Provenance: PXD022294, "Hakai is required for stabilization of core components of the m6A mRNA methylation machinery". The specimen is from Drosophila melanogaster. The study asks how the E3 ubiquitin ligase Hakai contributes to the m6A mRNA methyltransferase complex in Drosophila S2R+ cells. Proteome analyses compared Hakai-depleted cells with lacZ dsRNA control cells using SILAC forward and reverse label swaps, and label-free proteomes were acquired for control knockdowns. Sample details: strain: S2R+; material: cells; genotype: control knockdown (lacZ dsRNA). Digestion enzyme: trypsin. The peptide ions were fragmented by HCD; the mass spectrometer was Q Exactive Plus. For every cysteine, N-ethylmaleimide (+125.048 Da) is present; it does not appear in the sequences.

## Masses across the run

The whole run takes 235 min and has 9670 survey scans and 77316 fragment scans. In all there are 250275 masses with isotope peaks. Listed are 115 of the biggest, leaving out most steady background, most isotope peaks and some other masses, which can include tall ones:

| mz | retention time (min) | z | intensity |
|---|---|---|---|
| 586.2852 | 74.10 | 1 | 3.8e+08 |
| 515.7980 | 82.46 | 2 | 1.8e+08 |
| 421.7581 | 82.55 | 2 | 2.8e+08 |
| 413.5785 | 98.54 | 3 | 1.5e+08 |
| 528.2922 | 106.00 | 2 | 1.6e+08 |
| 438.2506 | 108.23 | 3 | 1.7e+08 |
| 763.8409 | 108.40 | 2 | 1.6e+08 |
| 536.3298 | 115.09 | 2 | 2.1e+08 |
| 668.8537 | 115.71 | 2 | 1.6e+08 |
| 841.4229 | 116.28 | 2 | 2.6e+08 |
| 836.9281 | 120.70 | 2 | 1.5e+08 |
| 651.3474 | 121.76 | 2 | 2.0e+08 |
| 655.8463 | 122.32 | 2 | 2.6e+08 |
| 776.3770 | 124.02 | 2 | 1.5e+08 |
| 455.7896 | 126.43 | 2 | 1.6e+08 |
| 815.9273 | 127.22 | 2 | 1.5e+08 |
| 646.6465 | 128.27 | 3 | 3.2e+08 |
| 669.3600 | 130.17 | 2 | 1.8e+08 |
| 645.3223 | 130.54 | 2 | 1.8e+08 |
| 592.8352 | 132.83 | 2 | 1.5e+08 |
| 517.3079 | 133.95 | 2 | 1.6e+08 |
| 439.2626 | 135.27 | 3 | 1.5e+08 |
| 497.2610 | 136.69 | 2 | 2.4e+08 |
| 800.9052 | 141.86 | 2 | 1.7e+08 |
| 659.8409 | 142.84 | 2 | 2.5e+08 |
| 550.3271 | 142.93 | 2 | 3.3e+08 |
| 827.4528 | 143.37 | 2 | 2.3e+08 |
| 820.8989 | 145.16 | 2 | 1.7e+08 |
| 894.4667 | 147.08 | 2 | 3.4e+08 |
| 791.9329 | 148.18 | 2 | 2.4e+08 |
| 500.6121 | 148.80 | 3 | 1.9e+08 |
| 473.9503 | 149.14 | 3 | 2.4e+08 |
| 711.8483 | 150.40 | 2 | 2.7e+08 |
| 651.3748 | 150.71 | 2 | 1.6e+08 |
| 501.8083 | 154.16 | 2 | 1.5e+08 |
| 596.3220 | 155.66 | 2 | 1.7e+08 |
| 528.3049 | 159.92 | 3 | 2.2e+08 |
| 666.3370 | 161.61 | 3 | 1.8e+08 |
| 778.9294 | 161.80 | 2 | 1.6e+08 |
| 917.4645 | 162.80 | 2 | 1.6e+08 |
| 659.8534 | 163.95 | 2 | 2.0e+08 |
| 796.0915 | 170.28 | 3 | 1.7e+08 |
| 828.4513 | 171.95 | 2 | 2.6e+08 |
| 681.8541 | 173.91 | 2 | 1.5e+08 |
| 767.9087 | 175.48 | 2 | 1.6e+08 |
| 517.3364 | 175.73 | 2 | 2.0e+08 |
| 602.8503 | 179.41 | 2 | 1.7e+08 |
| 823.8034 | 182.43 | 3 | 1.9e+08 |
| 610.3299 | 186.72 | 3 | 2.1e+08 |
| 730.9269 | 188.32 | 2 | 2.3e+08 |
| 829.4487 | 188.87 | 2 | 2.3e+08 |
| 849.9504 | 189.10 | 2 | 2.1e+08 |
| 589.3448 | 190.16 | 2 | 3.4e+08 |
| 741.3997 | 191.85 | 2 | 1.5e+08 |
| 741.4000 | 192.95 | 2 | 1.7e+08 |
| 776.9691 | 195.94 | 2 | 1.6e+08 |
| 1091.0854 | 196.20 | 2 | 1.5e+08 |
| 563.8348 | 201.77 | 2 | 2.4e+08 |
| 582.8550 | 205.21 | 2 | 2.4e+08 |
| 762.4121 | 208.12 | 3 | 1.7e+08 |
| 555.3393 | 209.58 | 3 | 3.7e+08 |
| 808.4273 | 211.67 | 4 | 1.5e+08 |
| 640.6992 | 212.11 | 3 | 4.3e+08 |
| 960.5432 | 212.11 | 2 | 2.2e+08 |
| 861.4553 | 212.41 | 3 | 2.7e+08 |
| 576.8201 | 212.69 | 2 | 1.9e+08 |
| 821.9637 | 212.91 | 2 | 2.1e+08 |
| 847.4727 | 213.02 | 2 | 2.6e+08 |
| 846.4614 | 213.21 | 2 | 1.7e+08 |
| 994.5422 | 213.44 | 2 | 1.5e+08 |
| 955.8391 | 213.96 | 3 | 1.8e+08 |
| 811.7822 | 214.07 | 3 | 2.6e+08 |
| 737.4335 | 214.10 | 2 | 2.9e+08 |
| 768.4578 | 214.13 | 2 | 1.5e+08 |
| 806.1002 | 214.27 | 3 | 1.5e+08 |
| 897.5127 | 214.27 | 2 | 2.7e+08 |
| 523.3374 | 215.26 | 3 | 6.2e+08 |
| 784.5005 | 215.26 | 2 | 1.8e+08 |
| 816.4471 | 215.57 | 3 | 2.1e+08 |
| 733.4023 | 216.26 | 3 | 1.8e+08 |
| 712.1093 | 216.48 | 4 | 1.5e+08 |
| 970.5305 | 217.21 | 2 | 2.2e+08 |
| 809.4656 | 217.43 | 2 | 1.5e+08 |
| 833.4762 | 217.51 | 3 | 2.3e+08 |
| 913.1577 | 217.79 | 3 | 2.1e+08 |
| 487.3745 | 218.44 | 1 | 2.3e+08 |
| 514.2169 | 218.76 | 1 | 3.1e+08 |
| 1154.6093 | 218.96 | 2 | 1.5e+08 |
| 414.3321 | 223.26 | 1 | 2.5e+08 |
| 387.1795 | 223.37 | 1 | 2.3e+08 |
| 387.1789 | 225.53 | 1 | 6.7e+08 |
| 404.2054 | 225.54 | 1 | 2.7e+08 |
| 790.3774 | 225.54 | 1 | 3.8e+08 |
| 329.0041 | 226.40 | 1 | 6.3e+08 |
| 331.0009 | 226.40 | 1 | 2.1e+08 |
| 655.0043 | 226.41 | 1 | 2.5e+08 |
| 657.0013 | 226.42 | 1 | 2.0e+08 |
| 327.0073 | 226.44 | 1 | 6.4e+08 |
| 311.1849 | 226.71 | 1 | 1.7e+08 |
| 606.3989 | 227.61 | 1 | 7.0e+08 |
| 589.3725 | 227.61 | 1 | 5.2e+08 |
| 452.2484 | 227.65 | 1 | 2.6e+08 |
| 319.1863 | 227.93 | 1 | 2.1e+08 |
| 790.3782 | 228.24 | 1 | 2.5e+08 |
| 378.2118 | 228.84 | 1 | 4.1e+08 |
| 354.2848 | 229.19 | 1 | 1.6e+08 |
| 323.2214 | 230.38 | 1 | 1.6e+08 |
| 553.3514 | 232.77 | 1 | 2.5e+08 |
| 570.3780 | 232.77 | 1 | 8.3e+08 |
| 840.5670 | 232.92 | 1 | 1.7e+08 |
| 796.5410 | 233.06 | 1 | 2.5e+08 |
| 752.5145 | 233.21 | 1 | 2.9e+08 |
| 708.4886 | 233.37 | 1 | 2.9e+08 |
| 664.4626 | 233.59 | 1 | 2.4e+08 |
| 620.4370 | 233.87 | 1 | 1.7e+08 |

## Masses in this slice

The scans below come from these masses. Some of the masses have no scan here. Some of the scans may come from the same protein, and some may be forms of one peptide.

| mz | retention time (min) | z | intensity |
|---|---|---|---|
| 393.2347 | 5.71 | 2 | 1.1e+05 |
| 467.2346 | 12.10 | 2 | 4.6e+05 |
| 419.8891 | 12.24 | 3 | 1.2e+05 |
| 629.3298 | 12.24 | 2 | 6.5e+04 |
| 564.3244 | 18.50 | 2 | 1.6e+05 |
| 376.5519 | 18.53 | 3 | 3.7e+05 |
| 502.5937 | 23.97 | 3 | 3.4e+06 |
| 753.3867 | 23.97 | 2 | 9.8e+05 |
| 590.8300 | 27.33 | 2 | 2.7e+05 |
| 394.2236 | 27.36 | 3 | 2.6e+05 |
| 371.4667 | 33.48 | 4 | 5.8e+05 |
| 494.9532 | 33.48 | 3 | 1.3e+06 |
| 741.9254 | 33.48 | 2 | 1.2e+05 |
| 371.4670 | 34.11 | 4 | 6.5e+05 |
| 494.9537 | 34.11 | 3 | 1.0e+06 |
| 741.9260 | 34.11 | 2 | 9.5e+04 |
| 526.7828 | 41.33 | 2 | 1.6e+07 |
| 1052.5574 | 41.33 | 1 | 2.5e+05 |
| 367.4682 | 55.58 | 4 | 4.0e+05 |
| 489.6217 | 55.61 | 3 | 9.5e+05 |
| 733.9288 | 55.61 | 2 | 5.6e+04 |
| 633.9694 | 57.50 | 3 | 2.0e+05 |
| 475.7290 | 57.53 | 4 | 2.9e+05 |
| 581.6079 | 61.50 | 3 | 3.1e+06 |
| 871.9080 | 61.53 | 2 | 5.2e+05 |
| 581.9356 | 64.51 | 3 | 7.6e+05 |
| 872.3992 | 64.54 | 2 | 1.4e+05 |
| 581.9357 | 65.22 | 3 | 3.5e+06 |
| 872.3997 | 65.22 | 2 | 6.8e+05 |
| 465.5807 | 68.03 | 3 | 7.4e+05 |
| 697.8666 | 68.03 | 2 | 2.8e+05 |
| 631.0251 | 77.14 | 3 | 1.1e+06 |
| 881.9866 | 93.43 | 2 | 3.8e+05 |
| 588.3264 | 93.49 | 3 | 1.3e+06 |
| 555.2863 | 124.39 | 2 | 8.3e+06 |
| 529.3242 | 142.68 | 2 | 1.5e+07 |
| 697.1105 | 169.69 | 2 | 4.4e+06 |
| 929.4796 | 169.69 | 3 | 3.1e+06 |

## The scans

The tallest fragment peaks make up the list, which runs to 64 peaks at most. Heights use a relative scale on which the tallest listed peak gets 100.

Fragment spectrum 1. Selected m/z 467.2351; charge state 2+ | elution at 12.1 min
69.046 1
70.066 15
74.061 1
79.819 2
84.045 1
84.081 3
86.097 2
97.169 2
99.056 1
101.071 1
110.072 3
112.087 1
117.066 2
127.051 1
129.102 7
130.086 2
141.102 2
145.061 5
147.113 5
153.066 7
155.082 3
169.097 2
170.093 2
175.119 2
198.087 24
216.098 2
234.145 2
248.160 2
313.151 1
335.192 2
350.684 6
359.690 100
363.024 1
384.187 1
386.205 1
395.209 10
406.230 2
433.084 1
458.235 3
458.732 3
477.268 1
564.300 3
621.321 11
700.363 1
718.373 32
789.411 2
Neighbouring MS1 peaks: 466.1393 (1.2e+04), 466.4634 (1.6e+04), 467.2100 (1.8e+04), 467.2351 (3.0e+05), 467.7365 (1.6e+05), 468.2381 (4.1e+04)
Peptide call: GSAPGSAASTK, 0.99
Protein: 205 kDa microtubule-associated protein (Map205, P23226)
Marked peaks: 70.066 [P immonium]; 74.061 [T immonium]; 84.081 [K-NH3 immonium]; 117.066 [a2]; 127.051 [b2-H2O]; 129.102 [y1-H2O]; 130.086 [y1-NH3]; 141.102 [int AP-CO]; 145.061 [b2]; 147.113 [y1]; 155.082 [int PG]; 169.097 [int AP]; 198.087 [b3-H2O]; 216.098 [b3]; 248.160 [y2]; 313.151 [b4]; 335.192 [y3]; 350.684 [y8-H2O²⁺]; 359.690 [y8²⁺]; 384.187 [int PGSAA]; 386.205 [y9-H2O²⁺]; 395.209 [y9²⁺]; 406.230 [y4]; 458.235 [precursor-H2O²⁺]; 458.732 [precursor-H2O²⁺ 13C]; 477.268 [y5]; 564.300 [y6]; 621.321 [y7]; 700.363 [y8-H2O]; 718.373 [y8]; 789.411 [y9]

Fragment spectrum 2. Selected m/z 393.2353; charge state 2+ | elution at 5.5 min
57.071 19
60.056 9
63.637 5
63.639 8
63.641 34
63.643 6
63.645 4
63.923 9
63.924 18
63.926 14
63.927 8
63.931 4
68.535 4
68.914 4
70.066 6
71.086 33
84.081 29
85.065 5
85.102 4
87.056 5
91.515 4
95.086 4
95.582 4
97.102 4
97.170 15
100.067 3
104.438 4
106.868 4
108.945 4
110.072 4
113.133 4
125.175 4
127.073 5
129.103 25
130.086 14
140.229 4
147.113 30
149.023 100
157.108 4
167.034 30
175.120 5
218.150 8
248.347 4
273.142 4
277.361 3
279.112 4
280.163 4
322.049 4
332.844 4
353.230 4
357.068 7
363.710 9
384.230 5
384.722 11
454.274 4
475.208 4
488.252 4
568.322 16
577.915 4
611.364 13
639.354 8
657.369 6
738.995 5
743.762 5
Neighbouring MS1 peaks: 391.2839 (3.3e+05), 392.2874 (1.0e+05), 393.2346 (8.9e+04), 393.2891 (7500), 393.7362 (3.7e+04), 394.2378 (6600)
Peptide call: RPVTNAK, 0.50
Protein: 205 kDa microtubule-associated protein (Map205, P23226), if the peptide is right
Marked peaks: 70.066 [P immonium]; 84.081 [K-NH3 immonium]; 87.056 [N immonium]; 129.103 [y1-H2O]; 130.086 [y1-NH3]; 147.113 [y1]; 218.150 [y2]; 353.230 [b3]; 384.230 [precursor-H2O²⁺]; 384.722 [precursor-NH3²⁺]; 454.274 [b4]; 568.322 [b5]; 611.364 [a6]; 639.354 [b6]

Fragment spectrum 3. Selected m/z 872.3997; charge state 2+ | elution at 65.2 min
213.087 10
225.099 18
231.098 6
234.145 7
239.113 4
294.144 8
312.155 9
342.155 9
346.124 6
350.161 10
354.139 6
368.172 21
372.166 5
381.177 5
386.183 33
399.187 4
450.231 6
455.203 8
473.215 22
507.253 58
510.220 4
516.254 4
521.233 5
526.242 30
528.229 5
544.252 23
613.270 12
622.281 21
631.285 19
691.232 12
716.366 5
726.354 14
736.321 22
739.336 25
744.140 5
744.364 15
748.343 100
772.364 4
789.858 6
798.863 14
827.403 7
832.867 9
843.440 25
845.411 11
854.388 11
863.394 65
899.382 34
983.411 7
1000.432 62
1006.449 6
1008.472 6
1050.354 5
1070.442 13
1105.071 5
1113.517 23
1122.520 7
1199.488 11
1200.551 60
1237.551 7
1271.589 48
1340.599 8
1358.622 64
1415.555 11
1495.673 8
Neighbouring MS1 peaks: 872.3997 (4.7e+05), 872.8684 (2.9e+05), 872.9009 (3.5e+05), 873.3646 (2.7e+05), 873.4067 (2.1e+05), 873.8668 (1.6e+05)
Peptide call: FTHSASLTYNN[Deamidated]GSTSR, 0.99
Protein: 205 kDa microtubule-associated protein (Map205, P23226)
Marked peaks: 225.099 [int HS]; 239.113 [int TH]; 368.172 [b3-H2O]; 386.183 [b3]; 450.231 [y4]; 455.203 [b4-H2O]; 473.215 [b4]; 507.253 [y5]; 516.254 [a5]; 526.242 [b5-H2O]; 544.252 [b5]; 613.270 [b6-H2O]; 622.281 [y6]; 631.285 [b6]; 726.354 [b7-H2O]; 736.321 [y7]; 739.336 [y14-H2O²⁺]; 744.364 [b7]; 748.343 [y14²⁺]; 789.858 [y15-H2O²⁺]; 798.863 [y15²⁺]; 827.403 [b8-H2O]; 845.411 [b8]; 863.394 [precursor-H2O²⁺]; 899.382 [y8]; 983.411 [y9-NH3]; 1000.432 [y9]; 1008.472 [b9]; 1113.517 [y10]; 1122.520 [b10]; 1200.551 [y11]; 1237.551 [b11]; 1271.589 [y12]; 1340.599 [y13-H2O]; 1358.622 [y13]; 1495.673 [y14]

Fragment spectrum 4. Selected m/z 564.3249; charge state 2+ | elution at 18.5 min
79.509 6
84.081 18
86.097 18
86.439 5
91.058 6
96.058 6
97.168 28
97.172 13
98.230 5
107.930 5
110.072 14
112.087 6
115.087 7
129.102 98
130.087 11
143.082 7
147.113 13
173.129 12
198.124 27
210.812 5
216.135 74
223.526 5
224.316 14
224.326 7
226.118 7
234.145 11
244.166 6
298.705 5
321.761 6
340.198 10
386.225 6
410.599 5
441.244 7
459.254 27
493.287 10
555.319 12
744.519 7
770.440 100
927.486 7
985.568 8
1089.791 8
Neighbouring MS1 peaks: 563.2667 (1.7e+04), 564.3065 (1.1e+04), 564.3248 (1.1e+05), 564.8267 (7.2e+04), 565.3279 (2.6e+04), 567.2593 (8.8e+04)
Peptide call: AASKPLTPQSK, 0.99
Protein: 205 kDa microtubule-associated protein (Map205, P23226)
Marked peaks: 84.081 [K-NH3 immonium]; 86.097 [L/I immonium]; 115.087 [a2]; 129.102 [y1-H2O]; 130.087 [y1-NH3]; 143.082 [b2]; 147.113 [y1]; 198.124 [int PQ-CO]; 216.135 [y2-H2O]; 226.118 [int PQ]; 234.145 [y2]; 340.198 [b4-H2O]; 441.244 [y4-H2O]; 459.254 [y4]; 493.287 [y9²⁺]; 555.319 [precursor-H2O²⁺]; 770.440 [y7]; 985.568 [y9]

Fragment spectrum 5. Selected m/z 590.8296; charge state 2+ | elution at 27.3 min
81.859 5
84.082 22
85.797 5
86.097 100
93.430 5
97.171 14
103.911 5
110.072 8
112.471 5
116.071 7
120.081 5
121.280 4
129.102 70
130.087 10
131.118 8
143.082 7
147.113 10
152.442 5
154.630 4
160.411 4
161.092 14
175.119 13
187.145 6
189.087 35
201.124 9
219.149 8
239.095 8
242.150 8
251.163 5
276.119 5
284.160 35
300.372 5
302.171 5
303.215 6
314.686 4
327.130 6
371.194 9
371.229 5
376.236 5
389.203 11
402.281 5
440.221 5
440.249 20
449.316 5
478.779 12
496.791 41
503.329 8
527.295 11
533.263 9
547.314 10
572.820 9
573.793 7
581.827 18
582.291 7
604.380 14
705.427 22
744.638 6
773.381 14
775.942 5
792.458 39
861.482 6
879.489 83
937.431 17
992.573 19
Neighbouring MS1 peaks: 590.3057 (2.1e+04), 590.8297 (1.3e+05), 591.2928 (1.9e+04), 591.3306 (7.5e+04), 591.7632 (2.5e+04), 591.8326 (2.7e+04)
Peptide call: STISSTTTVRK, 0.99
Protein: 205 kDa microtubule-associated protein (Map205, P23226)
Marked peaks: 84.082 [K-NH3 immonium]; 86.097 [L/I immonium]; 129.102 [y1-H2O]; 130.087 [y1-NH3]; 147.113 [y1]; 161.092 [a2]; 189.087 [b2]; 201.124 [int IS]; 276.119 [int SST]; 284.160 [b3-H2O]; 302.171 [b3]; 303.215 [y2]; 371.194 [b4-H2O]; 389.203 [b4]; 402.281 [y3]; 440.249 [y8²⁺]; 496.791 [y9²⁺]; 503.329 [y4]; 547.314 [y10²⁺]; 581.827 [precursor-H2O²⁺]; 604.380 [y5]; 705.427 [y6]; 792.458 [y7]; 861.482 [y8-H2O]; 879.489 [y8]; 992.573 [y9]

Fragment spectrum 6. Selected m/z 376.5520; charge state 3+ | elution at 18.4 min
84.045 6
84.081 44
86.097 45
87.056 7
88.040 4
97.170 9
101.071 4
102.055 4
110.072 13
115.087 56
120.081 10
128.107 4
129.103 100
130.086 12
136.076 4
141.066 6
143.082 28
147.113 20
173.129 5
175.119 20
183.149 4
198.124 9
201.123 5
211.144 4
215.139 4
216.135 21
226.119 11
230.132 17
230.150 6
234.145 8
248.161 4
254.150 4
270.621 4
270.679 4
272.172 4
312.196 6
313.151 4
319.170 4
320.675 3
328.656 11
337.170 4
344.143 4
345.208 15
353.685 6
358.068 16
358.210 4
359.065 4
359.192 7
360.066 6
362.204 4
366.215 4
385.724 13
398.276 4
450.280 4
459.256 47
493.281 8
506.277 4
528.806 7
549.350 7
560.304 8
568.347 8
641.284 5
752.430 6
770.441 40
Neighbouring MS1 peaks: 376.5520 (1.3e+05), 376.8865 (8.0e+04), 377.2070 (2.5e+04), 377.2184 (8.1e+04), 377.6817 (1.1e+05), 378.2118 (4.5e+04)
Same neutral mass as scan 4, at another charge and at about the same time. The peaks in common include scan 4's b2, y1, y2, y4 and y7.
Peptide call: AASKPLTPQSK, 0.99
Protein: 205 kDa microtubule-associated protein (Map205, P23226)
Marked peaks: 84.045 [Q-NH3 immonium]; 84.081 [K-NH3 immonium]; 86.097 [L/I immonium]; 101.071 [Q immonium]; 115.087 [a2]; 129.103 [y1-H2O]; 130.086 [y1-NH3]; 143.082 [b2]; 147.113 [y1]; 183.149 [int PL-CO]; 198.124 [int PQ-CO]; 211.144 [int PL]; 215.139 [int LT]; 216.135 [y2-H2O]; 226.119 [int PQ]; 230.132 [y4²⁺]; 234.145 [y2]; 313.151 [int PQS]; 358.210 [b4]; 362.204 [y3]; 385.724 [y7²⁺]; 459.256 [y4]; 528.806 [y10²⁺]; 560.304 [y5]; 568.347 [b6]; 752.430 [y7-H2O]; 770.441 [y7]

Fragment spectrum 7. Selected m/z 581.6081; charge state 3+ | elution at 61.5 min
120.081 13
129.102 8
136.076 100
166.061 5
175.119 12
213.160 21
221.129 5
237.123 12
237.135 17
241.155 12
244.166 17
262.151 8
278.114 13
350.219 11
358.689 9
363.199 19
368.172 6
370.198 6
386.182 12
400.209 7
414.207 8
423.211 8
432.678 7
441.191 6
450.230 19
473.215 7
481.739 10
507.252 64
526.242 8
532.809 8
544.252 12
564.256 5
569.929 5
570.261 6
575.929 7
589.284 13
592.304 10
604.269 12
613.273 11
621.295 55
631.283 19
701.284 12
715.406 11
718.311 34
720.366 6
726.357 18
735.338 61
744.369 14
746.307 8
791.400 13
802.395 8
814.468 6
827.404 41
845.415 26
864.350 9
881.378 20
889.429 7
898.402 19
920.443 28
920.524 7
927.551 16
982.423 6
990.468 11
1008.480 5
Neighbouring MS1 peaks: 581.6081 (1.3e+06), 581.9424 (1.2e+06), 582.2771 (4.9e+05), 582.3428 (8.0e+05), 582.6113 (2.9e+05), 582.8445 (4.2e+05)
Compared with scan 3, the neutral mass is about 0.98 Da lighter. Shared peaks include that scan's b4, b5, b6, b7, b8, b9, y4 and y5. Shifted by that mass: scan 3's y6 to 621.295, y7 to 735.338, y8 to 898.402.
Peptide call: FTHSASLTYNNGSTSR, 0.99
Protein: 205 kDa microtubule-associated protein (Map205, P23226)
Marked peaks: 120.081 [F immonium]; 136.076 [Y immonium]; 175.119 [y1]; 221.129 [a2]; 262.151 [y2]; 278.114 [int YN]; 363.199 [y3]; 368.172 [y7²⁺]; 386.182 [b3]; 414.207 [b8-H2O²⁺]; 423.211 [b8²⁺]; 441.191 [y8-NH3²⁺]; 450.230 [y4]; 473.215 [b4]; 507.252 [y5]; 526.242 [b5-H2O]; 544.252 [b5]; 575.929 [precursor-NH3³⁺]; 604.269 [y6-NH3]; 613.273 [b6-H2O]; 621.295 [y6]; 631.283 [b6]; 718.311 [y7-NH3]; 726.357 [b7-H2O]; 735.338 [y7]; 744.369 [b7]; 827.404 [b8-H2O]; 845.415 [b8]; 881.378 [y8-NH3]; 898.402 [y8]; 982.423 [y9-NH3]; 990.468 [b9-H2O]; 1008.480 [b9]
Apparently also in the isolation window: VHLVKDDIPK (2+), giving 237.135 [b2]; 244.166 [y2]; 350.219 [b3]; 814.468 [y7]; 920.524 [b8]; 927.551 [y8]

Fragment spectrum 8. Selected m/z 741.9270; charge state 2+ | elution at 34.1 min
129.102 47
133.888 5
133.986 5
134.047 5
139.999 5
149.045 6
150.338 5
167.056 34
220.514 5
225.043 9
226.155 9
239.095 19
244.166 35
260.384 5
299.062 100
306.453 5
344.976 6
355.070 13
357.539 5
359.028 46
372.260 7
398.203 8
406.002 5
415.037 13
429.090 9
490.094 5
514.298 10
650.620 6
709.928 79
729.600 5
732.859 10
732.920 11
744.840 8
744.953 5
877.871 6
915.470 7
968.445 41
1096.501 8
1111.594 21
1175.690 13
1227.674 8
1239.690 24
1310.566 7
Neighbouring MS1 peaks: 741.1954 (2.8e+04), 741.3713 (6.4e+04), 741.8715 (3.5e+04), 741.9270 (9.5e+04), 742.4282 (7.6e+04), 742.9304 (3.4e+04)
Peptide call: VRPAATM[Oxidation]TAPVKPK, 0.90
Protein: 205 kDa microtubule-associated protein (Map205, P23226)
Marked peaks: 129.102 [y1-H2O]; 226.155 [y2-H2O]; 244.166 [y2]; 372.260 [y3]; 709.928 [precursor-CH4SO²⁺]; 732.920 [precursor-H2O²⁺]; 915.470 [b9]; 1111.594 [b11]; 1175.690 [b12-CH4SO]; 1227.674 [y12]; 1239.690 [b12]

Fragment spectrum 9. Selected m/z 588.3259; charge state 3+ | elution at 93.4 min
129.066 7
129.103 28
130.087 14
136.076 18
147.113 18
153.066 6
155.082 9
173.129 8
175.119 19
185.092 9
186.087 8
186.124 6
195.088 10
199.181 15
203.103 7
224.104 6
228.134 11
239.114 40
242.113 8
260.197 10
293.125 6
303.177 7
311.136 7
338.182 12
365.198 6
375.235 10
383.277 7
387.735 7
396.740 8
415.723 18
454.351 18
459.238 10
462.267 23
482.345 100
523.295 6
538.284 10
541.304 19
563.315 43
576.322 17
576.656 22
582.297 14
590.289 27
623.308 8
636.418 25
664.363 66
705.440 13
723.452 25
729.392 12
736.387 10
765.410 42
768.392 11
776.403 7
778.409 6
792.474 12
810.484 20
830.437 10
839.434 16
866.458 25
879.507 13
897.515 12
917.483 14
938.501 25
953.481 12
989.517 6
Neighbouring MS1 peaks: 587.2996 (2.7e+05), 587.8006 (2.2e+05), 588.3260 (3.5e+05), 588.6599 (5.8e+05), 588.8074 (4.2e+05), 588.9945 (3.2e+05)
Peptide call: RLLVPGSSSTTTTSSLR, 0.99
Protein: 205 kDa microtubule-associated protein (Map205, P23226)
Marked peaks: 155.082 [int PG]; 175.119 [y1]; 185.092 [int TT-H2O]; 203.103 [int TT]; 224.104 [int PGS-H2O]; 242.113 [int PGS]; 375.235 [y3]; 383.277 [b3]; 396.740 [b8-H2O²⁺]; 454.351 [a4]; 462.267 [y4]; 482.345 [b4]; 541.304 [b11-H2O²⁺]; 563.315 [y5]; 636.418 [b6]; 664.363 [y6]; 705.440 [b7-H2O]; 723.452 [b7]; 765.410 [y7]; 792.474 [b8-H2O]; 810.484 [b8]; 866.458 [y8]; 879.507 [b9-H2O]; 897.515 [b9]; 953.481 [y9]

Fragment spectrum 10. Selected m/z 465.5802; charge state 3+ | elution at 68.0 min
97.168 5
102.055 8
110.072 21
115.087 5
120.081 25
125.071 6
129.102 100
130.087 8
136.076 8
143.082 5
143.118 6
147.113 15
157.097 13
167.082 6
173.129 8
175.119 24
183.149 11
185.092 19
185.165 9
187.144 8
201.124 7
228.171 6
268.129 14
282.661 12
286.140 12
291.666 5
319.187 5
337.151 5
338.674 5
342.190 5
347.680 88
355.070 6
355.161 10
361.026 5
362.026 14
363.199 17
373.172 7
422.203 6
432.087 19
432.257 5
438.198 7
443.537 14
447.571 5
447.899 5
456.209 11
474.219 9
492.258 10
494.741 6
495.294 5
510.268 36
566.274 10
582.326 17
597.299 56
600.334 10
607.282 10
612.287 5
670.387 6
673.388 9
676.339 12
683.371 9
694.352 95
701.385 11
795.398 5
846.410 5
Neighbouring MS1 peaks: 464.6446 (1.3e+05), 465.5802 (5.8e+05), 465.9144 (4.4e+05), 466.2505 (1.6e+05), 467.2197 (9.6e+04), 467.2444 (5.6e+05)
Peptide call: KVPSTSTPSFSTR, 0.99
Protein: 205 kDa microtubule-associated protein (Map205, P23226)
Marked peaks: 120.081 [F immonium]; 157.097 [int PS-CO]; 167.082 [int PS-H2O]; 175.119 [y1]; 185.092 [int PS]; 228.171 [b2]; 268.129 [int PST-H2O]; 286.140 [int PST]; 291.666 [b6-H2O²⁺]; 338.674 [y6-H2O²⁺]; 342.190 [b7-H2O²⁺]; 347.680 [y6²⁺]; 363.199 [y3]; 373.172 [int PSTS]; 474.219 [int PSTST]; 492.258 [y4-H2O]; 495.294 [b5-H2O]; 510.268 [y4]; 582.326 [b6-H2O]; 597.299 [y5]; 600.334 [b6]; 673.388 [a7]; 676.339 [y6-H2O]; 683.371 [b7-H2O]; 694.352 [y6]; 701.385 [b7]; 795.398 [y7]

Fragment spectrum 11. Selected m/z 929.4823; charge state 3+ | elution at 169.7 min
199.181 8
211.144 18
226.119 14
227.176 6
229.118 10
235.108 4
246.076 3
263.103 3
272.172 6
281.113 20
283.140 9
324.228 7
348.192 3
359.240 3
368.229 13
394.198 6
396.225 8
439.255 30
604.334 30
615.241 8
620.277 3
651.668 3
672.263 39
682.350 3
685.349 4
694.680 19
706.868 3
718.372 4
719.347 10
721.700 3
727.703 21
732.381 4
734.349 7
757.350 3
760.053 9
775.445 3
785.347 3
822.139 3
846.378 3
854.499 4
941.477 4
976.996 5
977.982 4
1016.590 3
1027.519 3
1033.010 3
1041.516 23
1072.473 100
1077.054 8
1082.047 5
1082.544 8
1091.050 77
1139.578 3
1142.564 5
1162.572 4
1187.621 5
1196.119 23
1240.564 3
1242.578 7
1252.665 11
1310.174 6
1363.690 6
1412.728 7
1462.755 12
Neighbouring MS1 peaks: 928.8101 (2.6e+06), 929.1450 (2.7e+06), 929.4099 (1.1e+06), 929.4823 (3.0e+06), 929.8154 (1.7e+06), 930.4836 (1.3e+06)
Peptide call: IIEEQKLHEQDVPAHNAEVPLLDF via the M+2 peak, 0.99
Protein: 205 kDa microtubule-associated protein (Map205, P23226)
Marked peaks: 199.181 [a2]; 227.176 [b2]; 263.103 [y2-H2O]; 281.113 [y2]; 324.228 [int PLL]; 394.198 [y3]; 439.255 [int EVPL]; 604.334 [y5]; 620.277 [int PAHNAE]; 682.350 [b11²⁺]; 854.499 [b7]; 941.477 [b16²⁺]; 976.996 [b17²⁺]; 1033.010 [b18-NH3²⁺]; 1041.516 [b18²⁺]; 1082.047 [b19-H2O²⁺]; 1082.544 [b19-NH3²⁺]; 1091.050 [b19²⁺]; 1139.578 [b20²⁺]; 1196.119 [b21²⁺]; 1252.665 [b22²⁺]; 1310.174 [b23²⁺]; 1363.690 [b11]; 1462.755 [b12]

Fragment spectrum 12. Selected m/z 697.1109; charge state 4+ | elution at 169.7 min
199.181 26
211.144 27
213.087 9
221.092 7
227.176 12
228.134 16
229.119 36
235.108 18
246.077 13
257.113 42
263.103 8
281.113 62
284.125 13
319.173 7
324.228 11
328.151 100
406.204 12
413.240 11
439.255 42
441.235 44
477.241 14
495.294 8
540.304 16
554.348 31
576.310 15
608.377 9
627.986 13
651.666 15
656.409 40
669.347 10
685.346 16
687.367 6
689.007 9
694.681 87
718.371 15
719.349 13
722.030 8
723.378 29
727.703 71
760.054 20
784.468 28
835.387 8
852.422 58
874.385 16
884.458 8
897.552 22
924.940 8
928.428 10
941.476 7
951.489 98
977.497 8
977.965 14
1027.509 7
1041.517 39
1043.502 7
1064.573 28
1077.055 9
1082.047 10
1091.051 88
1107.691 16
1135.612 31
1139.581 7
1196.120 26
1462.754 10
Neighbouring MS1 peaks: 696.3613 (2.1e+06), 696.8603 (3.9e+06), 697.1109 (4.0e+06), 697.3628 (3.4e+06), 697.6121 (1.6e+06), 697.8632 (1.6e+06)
Peptide call: IIEEQKLHEQDVPAHNAEVPLLDF via the M+1 peak, 0.90
Protein: 205 kDa microtubule-associated protein (Map205, P23226)
Marked peaks: 199.181 [a2]; 227.176 [b2]; 263.103 [y2-H2O]; 281.113 [y2]; 324.228 [int PLL]; 439.255 [int EVPL]; 627.986 [b16³⁺]; 651.666 [b17³⁺]; 694.681 [b18³⁺]; 727.703 [b19³⁺]; 760.054 [b20³⁺]; 884.458 [b15²⁺]; 941.476 [b16²⁺]; 1041.517 [b18²⁺]; 1082.047 [b19-H2O²⁺]; 1091.051 [b19²⁺]; 1139.581 [b20²⁺]; 1196.120 [b21²⁺]; 1462.754 [b12]

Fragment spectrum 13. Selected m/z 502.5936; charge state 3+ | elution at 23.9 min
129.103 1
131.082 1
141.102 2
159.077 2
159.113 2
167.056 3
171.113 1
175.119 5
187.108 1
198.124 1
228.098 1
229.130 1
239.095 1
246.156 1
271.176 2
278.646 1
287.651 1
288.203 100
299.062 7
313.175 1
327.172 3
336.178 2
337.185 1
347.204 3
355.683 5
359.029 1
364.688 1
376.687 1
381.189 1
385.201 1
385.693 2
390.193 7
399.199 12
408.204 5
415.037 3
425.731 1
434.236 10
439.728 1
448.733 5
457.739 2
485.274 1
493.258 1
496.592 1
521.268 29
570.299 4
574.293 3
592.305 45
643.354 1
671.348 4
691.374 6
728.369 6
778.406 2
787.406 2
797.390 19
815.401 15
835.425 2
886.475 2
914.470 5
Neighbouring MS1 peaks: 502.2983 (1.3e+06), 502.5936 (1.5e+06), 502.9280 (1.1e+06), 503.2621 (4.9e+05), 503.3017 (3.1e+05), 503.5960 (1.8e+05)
Peptide call: RPATSGTGSVASSTAR, 0.99
Protein: 205 kDa microtubule-associated protein (Map205, P23226)
Marked peaks: 131.082 [int GT-CO]; 159.077 [int GT]; 159.113 [int SV-CO]; 171.113 [int VA]; 175.119 [y1]; 187.108 [int SV]; 229.130 [y2-NH3]; 246.156 [y2]; 287.651 [y6-H2O²⁺]; 327.172 [b7-H2O²⁺]; 336.178 [b7²⁺]; 337.185 [y7-H2O²⁺]; 347.204 [y3]; 355.683 [b8-H2O²⁺]; 364.688 [b8²⁺]; 381.189 [y8-NH3²⁺]; 399.199 [b9-H2O²⁺]; 408.204 [b9²⁺]; 434.236 [y4]; 448.733 [b10-H2O²⁺]; 457.739 [b10²⁺]; 493.258 [b11²⁺]; 496.592 [precursor-H2O³⁺]; 521.268 [y5]; 570.299 [b6]; 574.293 [y6-H2O]; 592.305 [y6]; 643.354 [a7]; 671.348 [b7]; 691.374 [y7]; 728.369 [b8]; 778.406 [y8]; 787.406 [a9]; 797.390 [b9-H2O]; 815.401 [b9]; 835.425 [y9]; 886.475 [a10]; 914.470 [b10]

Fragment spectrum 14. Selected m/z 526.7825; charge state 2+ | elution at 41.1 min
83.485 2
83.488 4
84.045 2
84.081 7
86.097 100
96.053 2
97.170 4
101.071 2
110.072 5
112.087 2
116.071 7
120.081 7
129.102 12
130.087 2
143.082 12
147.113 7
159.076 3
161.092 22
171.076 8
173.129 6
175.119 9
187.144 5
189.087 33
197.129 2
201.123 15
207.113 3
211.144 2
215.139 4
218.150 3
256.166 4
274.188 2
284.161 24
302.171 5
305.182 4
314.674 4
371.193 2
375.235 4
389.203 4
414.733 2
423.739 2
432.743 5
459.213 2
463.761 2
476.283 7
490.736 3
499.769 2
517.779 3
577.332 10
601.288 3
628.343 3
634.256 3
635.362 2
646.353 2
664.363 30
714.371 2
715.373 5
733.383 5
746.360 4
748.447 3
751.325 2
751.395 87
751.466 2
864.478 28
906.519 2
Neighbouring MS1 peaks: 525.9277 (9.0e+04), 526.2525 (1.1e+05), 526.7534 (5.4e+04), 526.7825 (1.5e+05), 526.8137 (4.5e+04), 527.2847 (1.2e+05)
Relative to scan 5, the neutral mass is about 128.09 Da lighter. Shared peaks include that scan's b2, b3 and b4. Moved by the same mass: scan 5's y2 to 175.119 (y1 here), y3 to 274.188 (y2 here), y4 to 375.235 (y3 here), y5 to 476.283 (y4 here), y6 to 577.332 (y5 here).
Peptide call: STISSTTTVR, 0.99
Protein: 205 kDa microtubule-associated protein (Map205, P23226)
Marked peaks: 86.097 [L/I immonium]; 112.087 [R-NH3 immonium]; 161.092 [a2]; 171.076 [b2-H2O]; 173.129 [int IS-CO]; 175.119 [y1]; 187.144 [int TI-CO]; 189.087 [b2]; 197.129 [int TI-H2O]; 201.123 [int IS]; 215.139 [int TI]; 274.188 [y2]; 284.161 [b3-H2O]; 302.171 [b3]; 371.193 [b4-H2O]; 375.235 [y3]; 389.203 [b4]; 423.739 [y8-H2O²⁺]; 432.743 [y8²⁺]; 476.283 [y4]; 517.779 [precursor-H2O²⁺]; 577.332 [y5]; 646.353 [y6-H2O]; 664.363 [y6]; 733.383 [y7-H2O]; 751.395 [y7]; 864.478 [y8]

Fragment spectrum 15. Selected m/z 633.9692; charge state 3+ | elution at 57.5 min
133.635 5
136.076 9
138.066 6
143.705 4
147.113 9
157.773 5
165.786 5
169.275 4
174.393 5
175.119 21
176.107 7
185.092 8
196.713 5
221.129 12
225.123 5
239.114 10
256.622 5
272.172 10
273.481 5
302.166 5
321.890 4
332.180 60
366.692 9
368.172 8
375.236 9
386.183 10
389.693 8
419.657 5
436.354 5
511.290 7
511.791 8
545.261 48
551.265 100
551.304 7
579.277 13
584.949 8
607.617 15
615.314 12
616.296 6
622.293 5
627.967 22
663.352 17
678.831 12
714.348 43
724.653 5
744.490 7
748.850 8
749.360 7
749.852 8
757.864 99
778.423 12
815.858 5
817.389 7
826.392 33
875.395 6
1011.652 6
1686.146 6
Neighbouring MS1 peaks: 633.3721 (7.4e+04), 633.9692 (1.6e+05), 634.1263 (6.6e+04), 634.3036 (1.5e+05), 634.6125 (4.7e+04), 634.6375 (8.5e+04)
Relative to scan 3, this peptide measures about 156.10 Da heavier. The peaks in common include that scan's b3. Moved by the same mass, divided by the ion's charge: scan 3's y5 to 663.352 (y6 here), y14²⁺ to 826.392 (y15²⁺ here).
Peptide call: FTHSASLTYNN[Deamidated]GSTSRR, 0.90
Protein: 205 kDa microtubule-associated protein (Map205, P23226)
Marked peaks: 136.076 [Y immonium]; 175.119 [y1]; 221.129 [a2]; 239.114 [int TH]; 332.180 [y6²⁺]; 368.172 [b3-H2O]; 386.183 [b3]; 389.693 [y7²⁺]; 551.265 [y15³⁺]; 584.949 [y16³⁺]; 627.967 [precursor-H2O³⁺]; 663.352 [y6]; 678.831 [y12²⁺]; 714.348 [y13²⁺]; 757.864 [y14²⁺]; 817.389 [y15-H2O²⁺]; 826.392 [y15²⁺]; 875.395 [y8-NH3]

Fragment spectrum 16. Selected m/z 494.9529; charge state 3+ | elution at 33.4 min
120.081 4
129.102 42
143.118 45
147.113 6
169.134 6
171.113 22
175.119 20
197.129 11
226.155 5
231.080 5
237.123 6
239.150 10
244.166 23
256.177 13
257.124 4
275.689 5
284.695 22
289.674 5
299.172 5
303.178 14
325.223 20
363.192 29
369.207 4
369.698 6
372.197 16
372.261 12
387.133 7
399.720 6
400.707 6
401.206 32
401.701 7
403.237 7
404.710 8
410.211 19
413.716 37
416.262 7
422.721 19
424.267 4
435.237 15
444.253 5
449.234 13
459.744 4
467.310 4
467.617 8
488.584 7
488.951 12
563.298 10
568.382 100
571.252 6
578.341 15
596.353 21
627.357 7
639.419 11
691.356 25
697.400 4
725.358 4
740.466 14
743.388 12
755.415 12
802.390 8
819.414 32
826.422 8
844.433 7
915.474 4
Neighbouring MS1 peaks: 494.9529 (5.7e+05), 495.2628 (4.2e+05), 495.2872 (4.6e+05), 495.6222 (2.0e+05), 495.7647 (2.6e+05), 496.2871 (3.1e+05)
Same neutral mass as scan 8, at another charge. The peaks in common include scan 8's b9, y2 and y3.
Peptide call: VRPAATM[Oxidation]TAPVKPK, 0.99
Protein: 205 kDa microtubule-associated protein (Map205, P23226)
Marked peaks: 120.081 [b2-NH3²⁺]; 129.102 [y1-H2O]; 147.113 [y1]; 169.134 [int PV-CO]; 197.129 [int PV]; 226.155 [y2-H2O]; 239.150 [b2-NH3]; 244.166 [y2]; 256.177 [b2]; 284.695 [y5²⁺]; 289.674 [b6-H2O²⁺]; 325.223 [int PVK]; 363.192 [b7-H2O²⁺]; 372.197 [b7²⁺]; 372.261 [y3]; 413.716 [b8-H2O²⁺]; 422.721 [b8²⁺]; 424.267 [b4]; 444.253 [y8²⁺]; 449.234 [b9-H2O²⁺]; 488.951 [precursor-H2O³⁺]; 568.382 [y5]; 578.341 [b6-H2O]; 596.353 [b6]; 639.419 [y6]; 740.466 [y7]; 743.388 [b7]; 826.422 [b8-H2O]; 844.433 [b8]; 915.474 [b9]
Apparently also in the isolation window: AVQQM[Oxidation]LQR (2+), giving 171.113 [b2]; 175.119 [y1]; 299.172 [b3]; 303.178 [y2]; 416.262 [y3]; 563.298 [y4]; 691.356 [y5]; 819.414 [y6]

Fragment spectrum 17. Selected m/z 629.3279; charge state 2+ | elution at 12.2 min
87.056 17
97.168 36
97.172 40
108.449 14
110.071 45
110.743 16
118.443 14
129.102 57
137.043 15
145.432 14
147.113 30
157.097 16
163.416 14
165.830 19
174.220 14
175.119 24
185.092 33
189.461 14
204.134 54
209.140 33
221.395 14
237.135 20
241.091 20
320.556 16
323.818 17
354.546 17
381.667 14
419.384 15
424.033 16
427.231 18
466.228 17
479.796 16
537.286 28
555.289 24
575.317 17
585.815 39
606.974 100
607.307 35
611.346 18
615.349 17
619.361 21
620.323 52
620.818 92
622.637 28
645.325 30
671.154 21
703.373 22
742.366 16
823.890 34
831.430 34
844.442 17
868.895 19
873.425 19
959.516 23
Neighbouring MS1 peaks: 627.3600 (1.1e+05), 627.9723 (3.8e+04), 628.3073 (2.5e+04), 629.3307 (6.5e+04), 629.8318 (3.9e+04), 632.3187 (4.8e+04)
Peptide call: SPNKQQSNGLGK, 0.90
Protein: 205 kDa microtubule-associated protein (Map205, P23226)
Marked peaks: 87.056 [N immonium]; 129.102 [y1-H2O]; 147.113 [y1]; 157.097 [a2]; 185.092 [b2]; 204.134 [y2]; 427.231 [b4]; 537.286 [y10²⁺]; 555.289 [b5]; 575.317 [y6]; 585.815 [y11²⁺]; 620.323 [precursor-H2O²⁺]; 620.818 [precursor-NH3²⁺]; 703.373 [y7]; 831.430 [y8]

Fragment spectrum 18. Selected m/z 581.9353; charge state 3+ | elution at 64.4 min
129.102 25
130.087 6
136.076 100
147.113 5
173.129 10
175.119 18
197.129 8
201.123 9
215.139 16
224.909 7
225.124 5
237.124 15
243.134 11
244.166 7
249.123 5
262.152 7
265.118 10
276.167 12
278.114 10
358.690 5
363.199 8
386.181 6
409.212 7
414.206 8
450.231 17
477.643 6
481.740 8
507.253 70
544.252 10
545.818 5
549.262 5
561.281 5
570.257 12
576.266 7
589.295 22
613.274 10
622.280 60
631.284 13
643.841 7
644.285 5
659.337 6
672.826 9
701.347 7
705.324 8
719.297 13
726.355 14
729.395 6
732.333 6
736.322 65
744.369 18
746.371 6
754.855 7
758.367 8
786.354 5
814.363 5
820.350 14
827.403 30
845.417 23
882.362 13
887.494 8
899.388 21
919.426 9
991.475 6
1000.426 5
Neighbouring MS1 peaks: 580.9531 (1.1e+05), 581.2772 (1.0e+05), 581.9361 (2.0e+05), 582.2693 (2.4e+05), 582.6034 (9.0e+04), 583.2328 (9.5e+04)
Same neutral mass as scan 3, in a different charge state. Recurring here: that scan's b7, b8, y4, y5, y6, y7, y8 and y9.
Peptide call: FTHSASLTYNN[Deamidated]GSTSR, 0.99
Protein: 205 kDa microtubule-associated protein (Map205, P23226)
Marked peaks: 136.076 [Y immonium]; 173.129 [int SL-CO]; 175.119 [y1]; 197.129 [int LT-H2O]; 201.123 [int SL]; 215.139 [int LT]; 237.124 [int TY-CO]; 249.123 [b2]; 262.152 [y2]; 265.118 [int TY]; 278.114 [int YN]; 363.199 [y3]; 386.181 [b3]; 414.206 [b8-H2O²⁺]; 450.231 [y4]; 507.253 [y5]; 544.252 [b5]; 576.266 [precursor-NH3³⁺]; 613.274 [b6-H2O]; 622.280 [y6]; 631.284 [b6]; 719.297 [y7-NH3]; 726.355 [b7-H2O]; 736.322 [y7]; 744.369 [b7]; 827.403 [b8-H2O]; 845.417 [b8]; 882.362 [y8-NH3]; 899.388 [y8]; 1000.426 [y9]

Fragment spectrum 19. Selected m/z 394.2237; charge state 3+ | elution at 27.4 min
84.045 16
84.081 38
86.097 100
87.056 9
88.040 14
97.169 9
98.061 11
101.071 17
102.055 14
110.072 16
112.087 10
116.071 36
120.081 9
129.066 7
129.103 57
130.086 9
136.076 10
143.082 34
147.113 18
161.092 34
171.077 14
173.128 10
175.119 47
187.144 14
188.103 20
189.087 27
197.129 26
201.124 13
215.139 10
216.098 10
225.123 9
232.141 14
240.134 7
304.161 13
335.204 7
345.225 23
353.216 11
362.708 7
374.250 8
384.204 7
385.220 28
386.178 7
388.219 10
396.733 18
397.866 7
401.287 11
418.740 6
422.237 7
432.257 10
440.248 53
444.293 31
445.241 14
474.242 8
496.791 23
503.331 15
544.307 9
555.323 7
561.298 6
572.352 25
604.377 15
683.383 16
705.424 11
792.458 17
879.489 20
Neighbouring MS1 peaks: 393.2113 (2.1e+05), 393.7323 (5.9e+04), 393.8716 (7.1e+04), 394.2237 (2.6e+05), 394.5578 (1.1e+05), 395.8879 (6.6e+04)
Same neutral mass as scan 5, in a different charge state and at about the same time. Shared peaks include scan 5's y1, y4, y5, y6, y7, y8, y8²⁺ and y9²⁺.
Peptide call: STISSTTTVRK, 0.99
Protein: 205 kDa microtubule-associated protein (Map205, P23226)
Marked peaks: 84.081 [K-NH3 immonium]; 86.097 [L/I immonium]; 112.087 [R-NH3 immonium]; 129.103 [y1-H2O]; 130.086 [y1-NH3]; 147.113 [y1]; 161.092 [a2]; 171.077 [b2-H2O]; 189.087 [b2]; 353.216 [y6²⁺]; 388.219 [precursor-H2O³⁺]; 396.733 [y7²⁺]; 440.248 [y8²⁺]; 496.791 [y9²⁺]; 503.331 [y4]; 604.377 [y5]; 705.424 [y6]; 792.458 [y7]; 879.489 [y8]

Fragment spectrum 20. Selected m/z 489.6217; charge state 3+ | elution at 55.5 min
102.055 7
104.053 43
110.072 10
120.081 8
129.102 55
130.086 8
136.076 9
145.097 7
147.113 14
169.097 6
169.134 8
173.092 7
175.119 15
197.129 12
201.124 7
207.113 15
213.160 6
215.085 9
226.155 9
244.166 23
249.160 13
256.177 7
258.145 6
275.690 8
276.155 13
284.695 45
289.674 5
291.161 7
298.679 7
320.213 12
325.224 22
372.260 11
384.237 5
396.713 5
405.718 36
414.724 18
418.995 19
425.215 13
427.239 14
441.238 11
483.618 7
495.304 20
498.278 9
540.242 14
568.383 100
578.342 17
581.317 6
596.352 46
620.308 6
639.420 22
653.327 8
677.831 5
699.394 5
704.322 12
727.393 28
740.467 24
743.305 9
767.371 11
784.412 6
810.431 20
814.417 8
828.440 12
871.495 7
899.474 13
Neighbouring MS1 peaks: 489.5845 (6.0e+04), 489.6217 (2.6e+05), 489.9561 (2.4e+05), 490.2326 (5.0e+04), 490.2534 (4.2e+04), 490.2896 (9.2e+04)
Compared with scan 16, the neutral mass is about 15.99 Da lighter. Shared peaks include that scan's b6, y1, y2, y3, y5, y5²⁺, y6 and y7. Moved by the same mass, divided by the ion's charge: scan 16's b7 to 727.393, b8 to 828.440, b8²⁺ to 414.724, b9 to 899.474.
Peptide call: VRPAATMTAPVKPK, 0.99
Protein: 205 kDa microtubule-associated protein (Map205, P23226)
Marked peaks: 104.053 [M immonium]; 120.081 [b2-NH3²⁺]; 129.102 [y1-H2O]; 130.086 [y1-NH3]; 145.097 [int AT-CO]; 147.113 [y1]; 169.097 [int PA]; 169.134 [int PV-CO]; 173.092 [int AT]; 197.129 [int PV]; 226.155 [y2-H2O]; 244.166 [y2]; 256.177 [b2]; 284.695 [y5²⁺]; 289.674 [b6-H2O²⁺]; 298.679 [b6²⁺]; 320.213 [y6²⁺]; 325.224 [int PVK]; 372.260 [y3]; 405.718 [b8-H2O²⁺]; 414.724 [b8²⁺]; 441.238 [b9-H2O²⁺]; 483.618 [precursor-H2O³⁺]; 495.304 [b5]; 568.383 [y5]; 578.342 [b6-H2O]; 596.352 [b6]; 639.420 [y6]; 699.394 [a7]; 727.393 [b7]; 740.467 [y7]; 810.431 [b8-H2O]; 828.440 [b8]; 899.474 [b9]

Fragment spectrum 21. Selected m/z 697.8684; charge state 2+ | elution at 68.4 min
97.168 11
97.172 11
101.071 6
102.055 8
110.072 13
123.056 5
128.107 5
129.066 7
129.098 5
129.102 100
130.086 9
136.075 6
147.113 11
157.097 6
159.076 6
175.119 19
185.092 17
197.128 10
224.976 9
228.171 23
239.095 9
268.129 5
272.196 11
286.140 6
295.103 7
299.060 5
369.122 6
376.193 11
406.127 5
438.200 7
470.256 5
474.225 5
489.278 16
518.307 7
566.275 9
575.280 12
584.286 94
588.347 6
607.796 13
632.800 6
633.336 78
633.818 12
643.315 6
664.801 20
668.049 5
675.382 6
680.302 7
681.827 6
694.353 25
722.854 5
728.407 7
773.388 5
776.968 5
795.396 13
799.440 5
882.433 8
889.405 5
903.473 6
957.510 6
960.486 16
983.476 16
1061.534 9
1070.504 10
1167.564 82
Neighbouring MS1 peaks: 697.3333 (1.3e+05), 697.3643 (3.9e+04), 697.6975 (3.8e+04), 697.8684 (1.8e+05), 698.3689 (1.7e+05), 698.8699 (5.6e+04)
The same neutral mass as scan 10, at another charge and at about the same time. The peaks in common include that scan's b2, y1, y6 and y7.
Peptide call: KVPSTSTPSFSTR, 0.99
Protein: 205 kDa microtubule-associated protein (Map205, P23226)
Marked peaks: 175.119 [y1]; 228.171 [b2]; 268.129 [int PST-H2O]; 286.140 [int PST]; 575.280 [y11-H2O²⁺]; 584.286 [y11²⁺]; 633.818 [y12²⁺]; 694.353 [y6]; 795.396 [y7]; 882.433 [y8]; 983.476 [y9]; 1070.504 [y10]; 1167.564 [y11]

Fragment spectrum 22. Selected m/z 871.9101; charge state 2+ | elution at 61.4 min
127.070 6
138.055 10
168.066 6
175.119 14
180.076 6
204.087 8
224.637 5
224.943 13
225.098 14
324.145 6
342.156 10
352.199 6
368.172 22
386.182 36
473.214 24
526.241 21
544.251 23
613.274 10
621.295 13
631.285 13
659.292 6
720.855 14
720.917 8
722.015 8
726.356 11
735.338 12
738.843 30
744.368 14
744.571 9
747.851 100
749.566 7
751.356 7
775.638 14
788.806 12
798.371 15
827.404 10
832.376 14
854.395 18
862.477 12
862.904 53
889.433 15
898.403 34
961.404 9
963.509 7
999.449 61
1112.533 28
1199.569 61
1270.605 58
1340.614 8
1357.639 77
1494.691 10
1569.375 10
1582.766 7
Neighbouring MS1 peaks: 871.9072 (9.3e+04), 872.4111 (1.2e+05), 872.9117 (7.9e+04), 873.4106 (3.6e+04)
Same neutral mass as scan 7, in a different charge state and at about the same time. Shared peaks include that scan's b4, b5, b6, b7, y1, y6, y7 and y8.
Peptide call: FTHSASLTYNNGSTSR, 0.99
Protein: 205 kDa microtubule-associated protein (Map205, P23226)
Marked peaks: 175.119 [y1]; 225.098 [int HS]; 368.172 [b3-H2O]; 386.182 [b3]; 473.214 [b4]; 526.241 [b5-H2O]; 544.251 [b5]; 613.274 [b6-H2O]; 621.295 [y6]; 631.285 [b6]; 726.356 [b7-H2O]; 735.338 [y7]; 738.843 [y14-H2O²⁺]; 744.368 [b7]; 747.851 [y14²⁺]; 798.371 [y15²⁺]; 827.404 [b8-H2O]; 862.904 [precursor-H2O²⁺]; 898.403 [y8]; 999.449 [y9]; 1112.533 [y10]; 1199.569 [y11]; 1270.605 [y12]; 1340.614 [y13-NH3]; 1357.639 [y13]; 1494.691 [y14]

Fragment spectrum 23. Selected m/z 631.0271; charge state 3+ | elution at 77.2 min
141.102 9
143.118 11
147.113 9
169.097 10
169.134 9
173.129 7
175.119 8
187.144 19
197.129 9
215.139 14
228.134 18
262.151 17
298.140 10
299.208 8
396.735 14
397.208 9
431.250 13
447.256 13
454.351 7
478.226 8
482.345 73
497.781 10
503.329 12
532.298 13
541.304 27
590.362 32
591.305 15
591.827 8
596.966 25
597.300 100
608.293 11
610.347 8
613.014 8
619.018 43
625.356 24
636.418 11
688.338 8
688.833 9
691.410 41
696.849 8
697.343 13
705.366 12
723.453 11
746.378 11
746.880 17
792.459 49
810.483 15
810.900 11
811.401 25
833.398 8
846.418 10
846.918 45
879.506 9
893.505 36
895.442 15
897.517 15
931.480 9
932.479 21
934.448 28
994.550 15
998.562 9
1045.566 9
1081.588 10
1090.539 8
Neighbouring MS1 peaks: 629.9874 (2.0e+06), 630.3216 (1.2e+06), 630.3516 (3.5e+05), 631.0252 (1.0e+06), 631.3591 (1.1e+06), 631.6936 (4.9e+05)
Relative to scan 9, the neutral mass is about 128.10 Da heavier. Shared peaks include that scan's b4, b6, b7, b8 and b9. Moved by the same mass: that scan's y3 to 503.329 (y4 here), y4 to 590.362 (y5 here), y5 to 691.410 (y6 here), y6 to 792.459 (y7 here), y7 to 893.505 (y8 here).
Peptide call: RLLVPGSSSTTTTSSLRK, 0.99
Protein: 205 kDa microtubule-associated protein (Map205, P23226)
Marked peaks: 147.113 [y1]; 169.134 [int VP-CO]; 197.129 [int VP]; 396.735 [y7²⁺]; 447.256 [y8²⁺]; 454.351 [a4]; 482.345 [b4]; 497.781 [y9²⁺]; 503.329 [y4]; 590.362 [y5]; 591.827 [b12-H2O²⁺]; 625.356 [precursor-NH3³⁺]; 636.418 [b6]; 691.410 [y6]; 696.849 [y14-NH3²⁺]; 705.366 [y14²⁺]; 723.453 [b7]; 792.459 [y7]; 810.483 [b8]; 879.506 [b9-H2O]; 893.505 [y8]; 897.517 [b9]; 994.550 [y9]; 998.562 [b10]; 1081.588 [y10]

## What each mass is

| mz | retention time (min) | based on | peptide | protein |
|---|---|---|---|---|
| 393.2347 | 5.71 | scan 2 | RPVTNAK (only a guess) | Map205, if the peptide is right |
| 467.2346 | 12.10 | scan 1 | GSAPGSAASTK | Map205 |
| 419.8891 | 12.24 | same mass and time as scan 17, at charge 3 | SPNKQQSNGLGK | Map205 |
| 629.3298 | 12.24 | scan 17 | SPNKQQSNGLGK | Map205 |
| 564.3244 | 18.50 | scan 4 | AASKPLTPQSK | Map205 |
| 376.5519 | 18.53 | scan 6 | AASKPLTPQSK | Map205 |
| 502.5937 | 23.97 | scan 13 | RPATSGTGSVASSTAR | Map205 |
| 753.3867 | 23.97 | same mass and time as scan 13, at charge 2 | RPATSGTGSVASSTAR | Map205 |
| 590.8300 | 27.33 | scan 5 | STISSTTTVRK | Map205 |
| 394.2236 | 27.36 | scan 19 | STISSTTTVRK | Map205 |
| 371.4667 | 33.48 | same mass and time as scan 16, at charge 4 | VRPAATM[Oxidation]TAPVKPK | Map205 |
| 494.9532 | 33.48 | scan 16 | VRPAATM[Oxidation]TAPVKPK | Map205 |
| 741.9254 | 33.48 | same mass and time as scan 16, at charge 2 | VRPAATM[Oxidation]TAPVKPK | Map205 |
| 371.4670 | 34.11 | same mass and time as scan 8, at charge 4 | VRPAATM[Oxidation]TAPVKPK | Map205 |
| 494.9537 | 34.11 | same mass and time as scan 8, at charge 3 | VRPAATM[Oxidation]TAPVKPK | Map205 |
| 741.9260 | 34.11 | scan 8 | VRPAATM[Oxidation]TAPVKPK | Map205 |
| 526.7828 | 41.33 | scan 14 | STISSTTTVR | Map205 |
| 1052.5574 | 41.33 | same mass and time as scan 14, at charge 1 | STISSTTTVR | Map205 |
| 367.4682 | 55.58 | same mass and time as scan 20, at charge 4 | VRPAATMTAPVKPK | Map205 |
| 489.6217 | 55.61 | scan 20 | VRPAATMTAPVKPK | Map205 |
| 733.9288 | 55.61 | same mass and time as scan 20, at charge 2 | VRPAATMTAPVKPK | Map205 |
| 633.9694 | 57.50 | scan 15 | FTHSASLTYNN[Deamidated]GSTSRR | Map205 |
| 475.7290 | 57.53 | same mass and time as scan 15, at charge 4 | FTHSASLTYNN[Deamidated]GSTSRR | Map205 |
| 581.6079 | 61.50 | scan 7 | FTHSASLTYNNGSTSR | Map205 |
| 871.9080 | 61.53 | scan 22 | FTHSASLTYNNGSTSR | Map205 |
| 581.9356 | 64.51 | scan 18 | FTHSASLTYNN[Deamidated]GSTSR | Map205 |
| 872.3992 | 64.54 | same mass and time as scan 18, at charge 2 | FTHSASLTYNN[Deamidated]GSTSR | Map205 |
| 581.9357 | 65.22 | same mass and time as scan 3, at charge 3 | FTHSASLTYNN[Deamidated]GSTSR | Map205 |
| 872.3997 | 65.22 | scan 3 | FTHSASLTYNN[Deamidated]GSTSR | Map205 |
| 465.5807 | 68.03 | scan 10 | KVPSTSTPSFSTR | Map205 |
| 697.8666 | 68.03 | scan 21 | KVPSTSTPSFSTR | Map205 |
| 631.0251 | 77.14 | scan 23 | RLLVPGSSSTTTTSSLRK | Map205 |
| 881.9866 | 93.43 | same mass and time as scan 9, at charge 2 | RLLVPGSSSTTTTSSLR | Map205 |
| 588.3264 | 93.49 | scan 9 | RLLVPGSSSTTTTSSLR | Map205 |
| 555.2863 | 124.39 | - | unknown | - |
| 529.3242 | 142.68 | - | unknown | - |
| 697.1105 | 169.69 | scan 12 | IIEEQKLHEQDVPAHNAEVPLLDF via the M+1 peak | Map205 |
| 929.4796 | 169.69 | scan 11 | IIEEQKLHEQDVPAHNAEVPLLDF via the M+2 peak | Map205 |

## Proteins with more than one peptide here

- Scans 1, 3, 4, 5, 6, 7, 8, 9, 10, 11, 12, 13, 14, 15, 16, 17, 18, 19, 20, 21, 22 and 23: 13 peptides of 205 kDa microtubule-associated protein (Map205, P23226). These scans cover residues 938-953, 961-985, 991-1025, 1051-1084, 1095-1105 and 1162-1185 of its 1185 residues. Scan 2 may belong here too.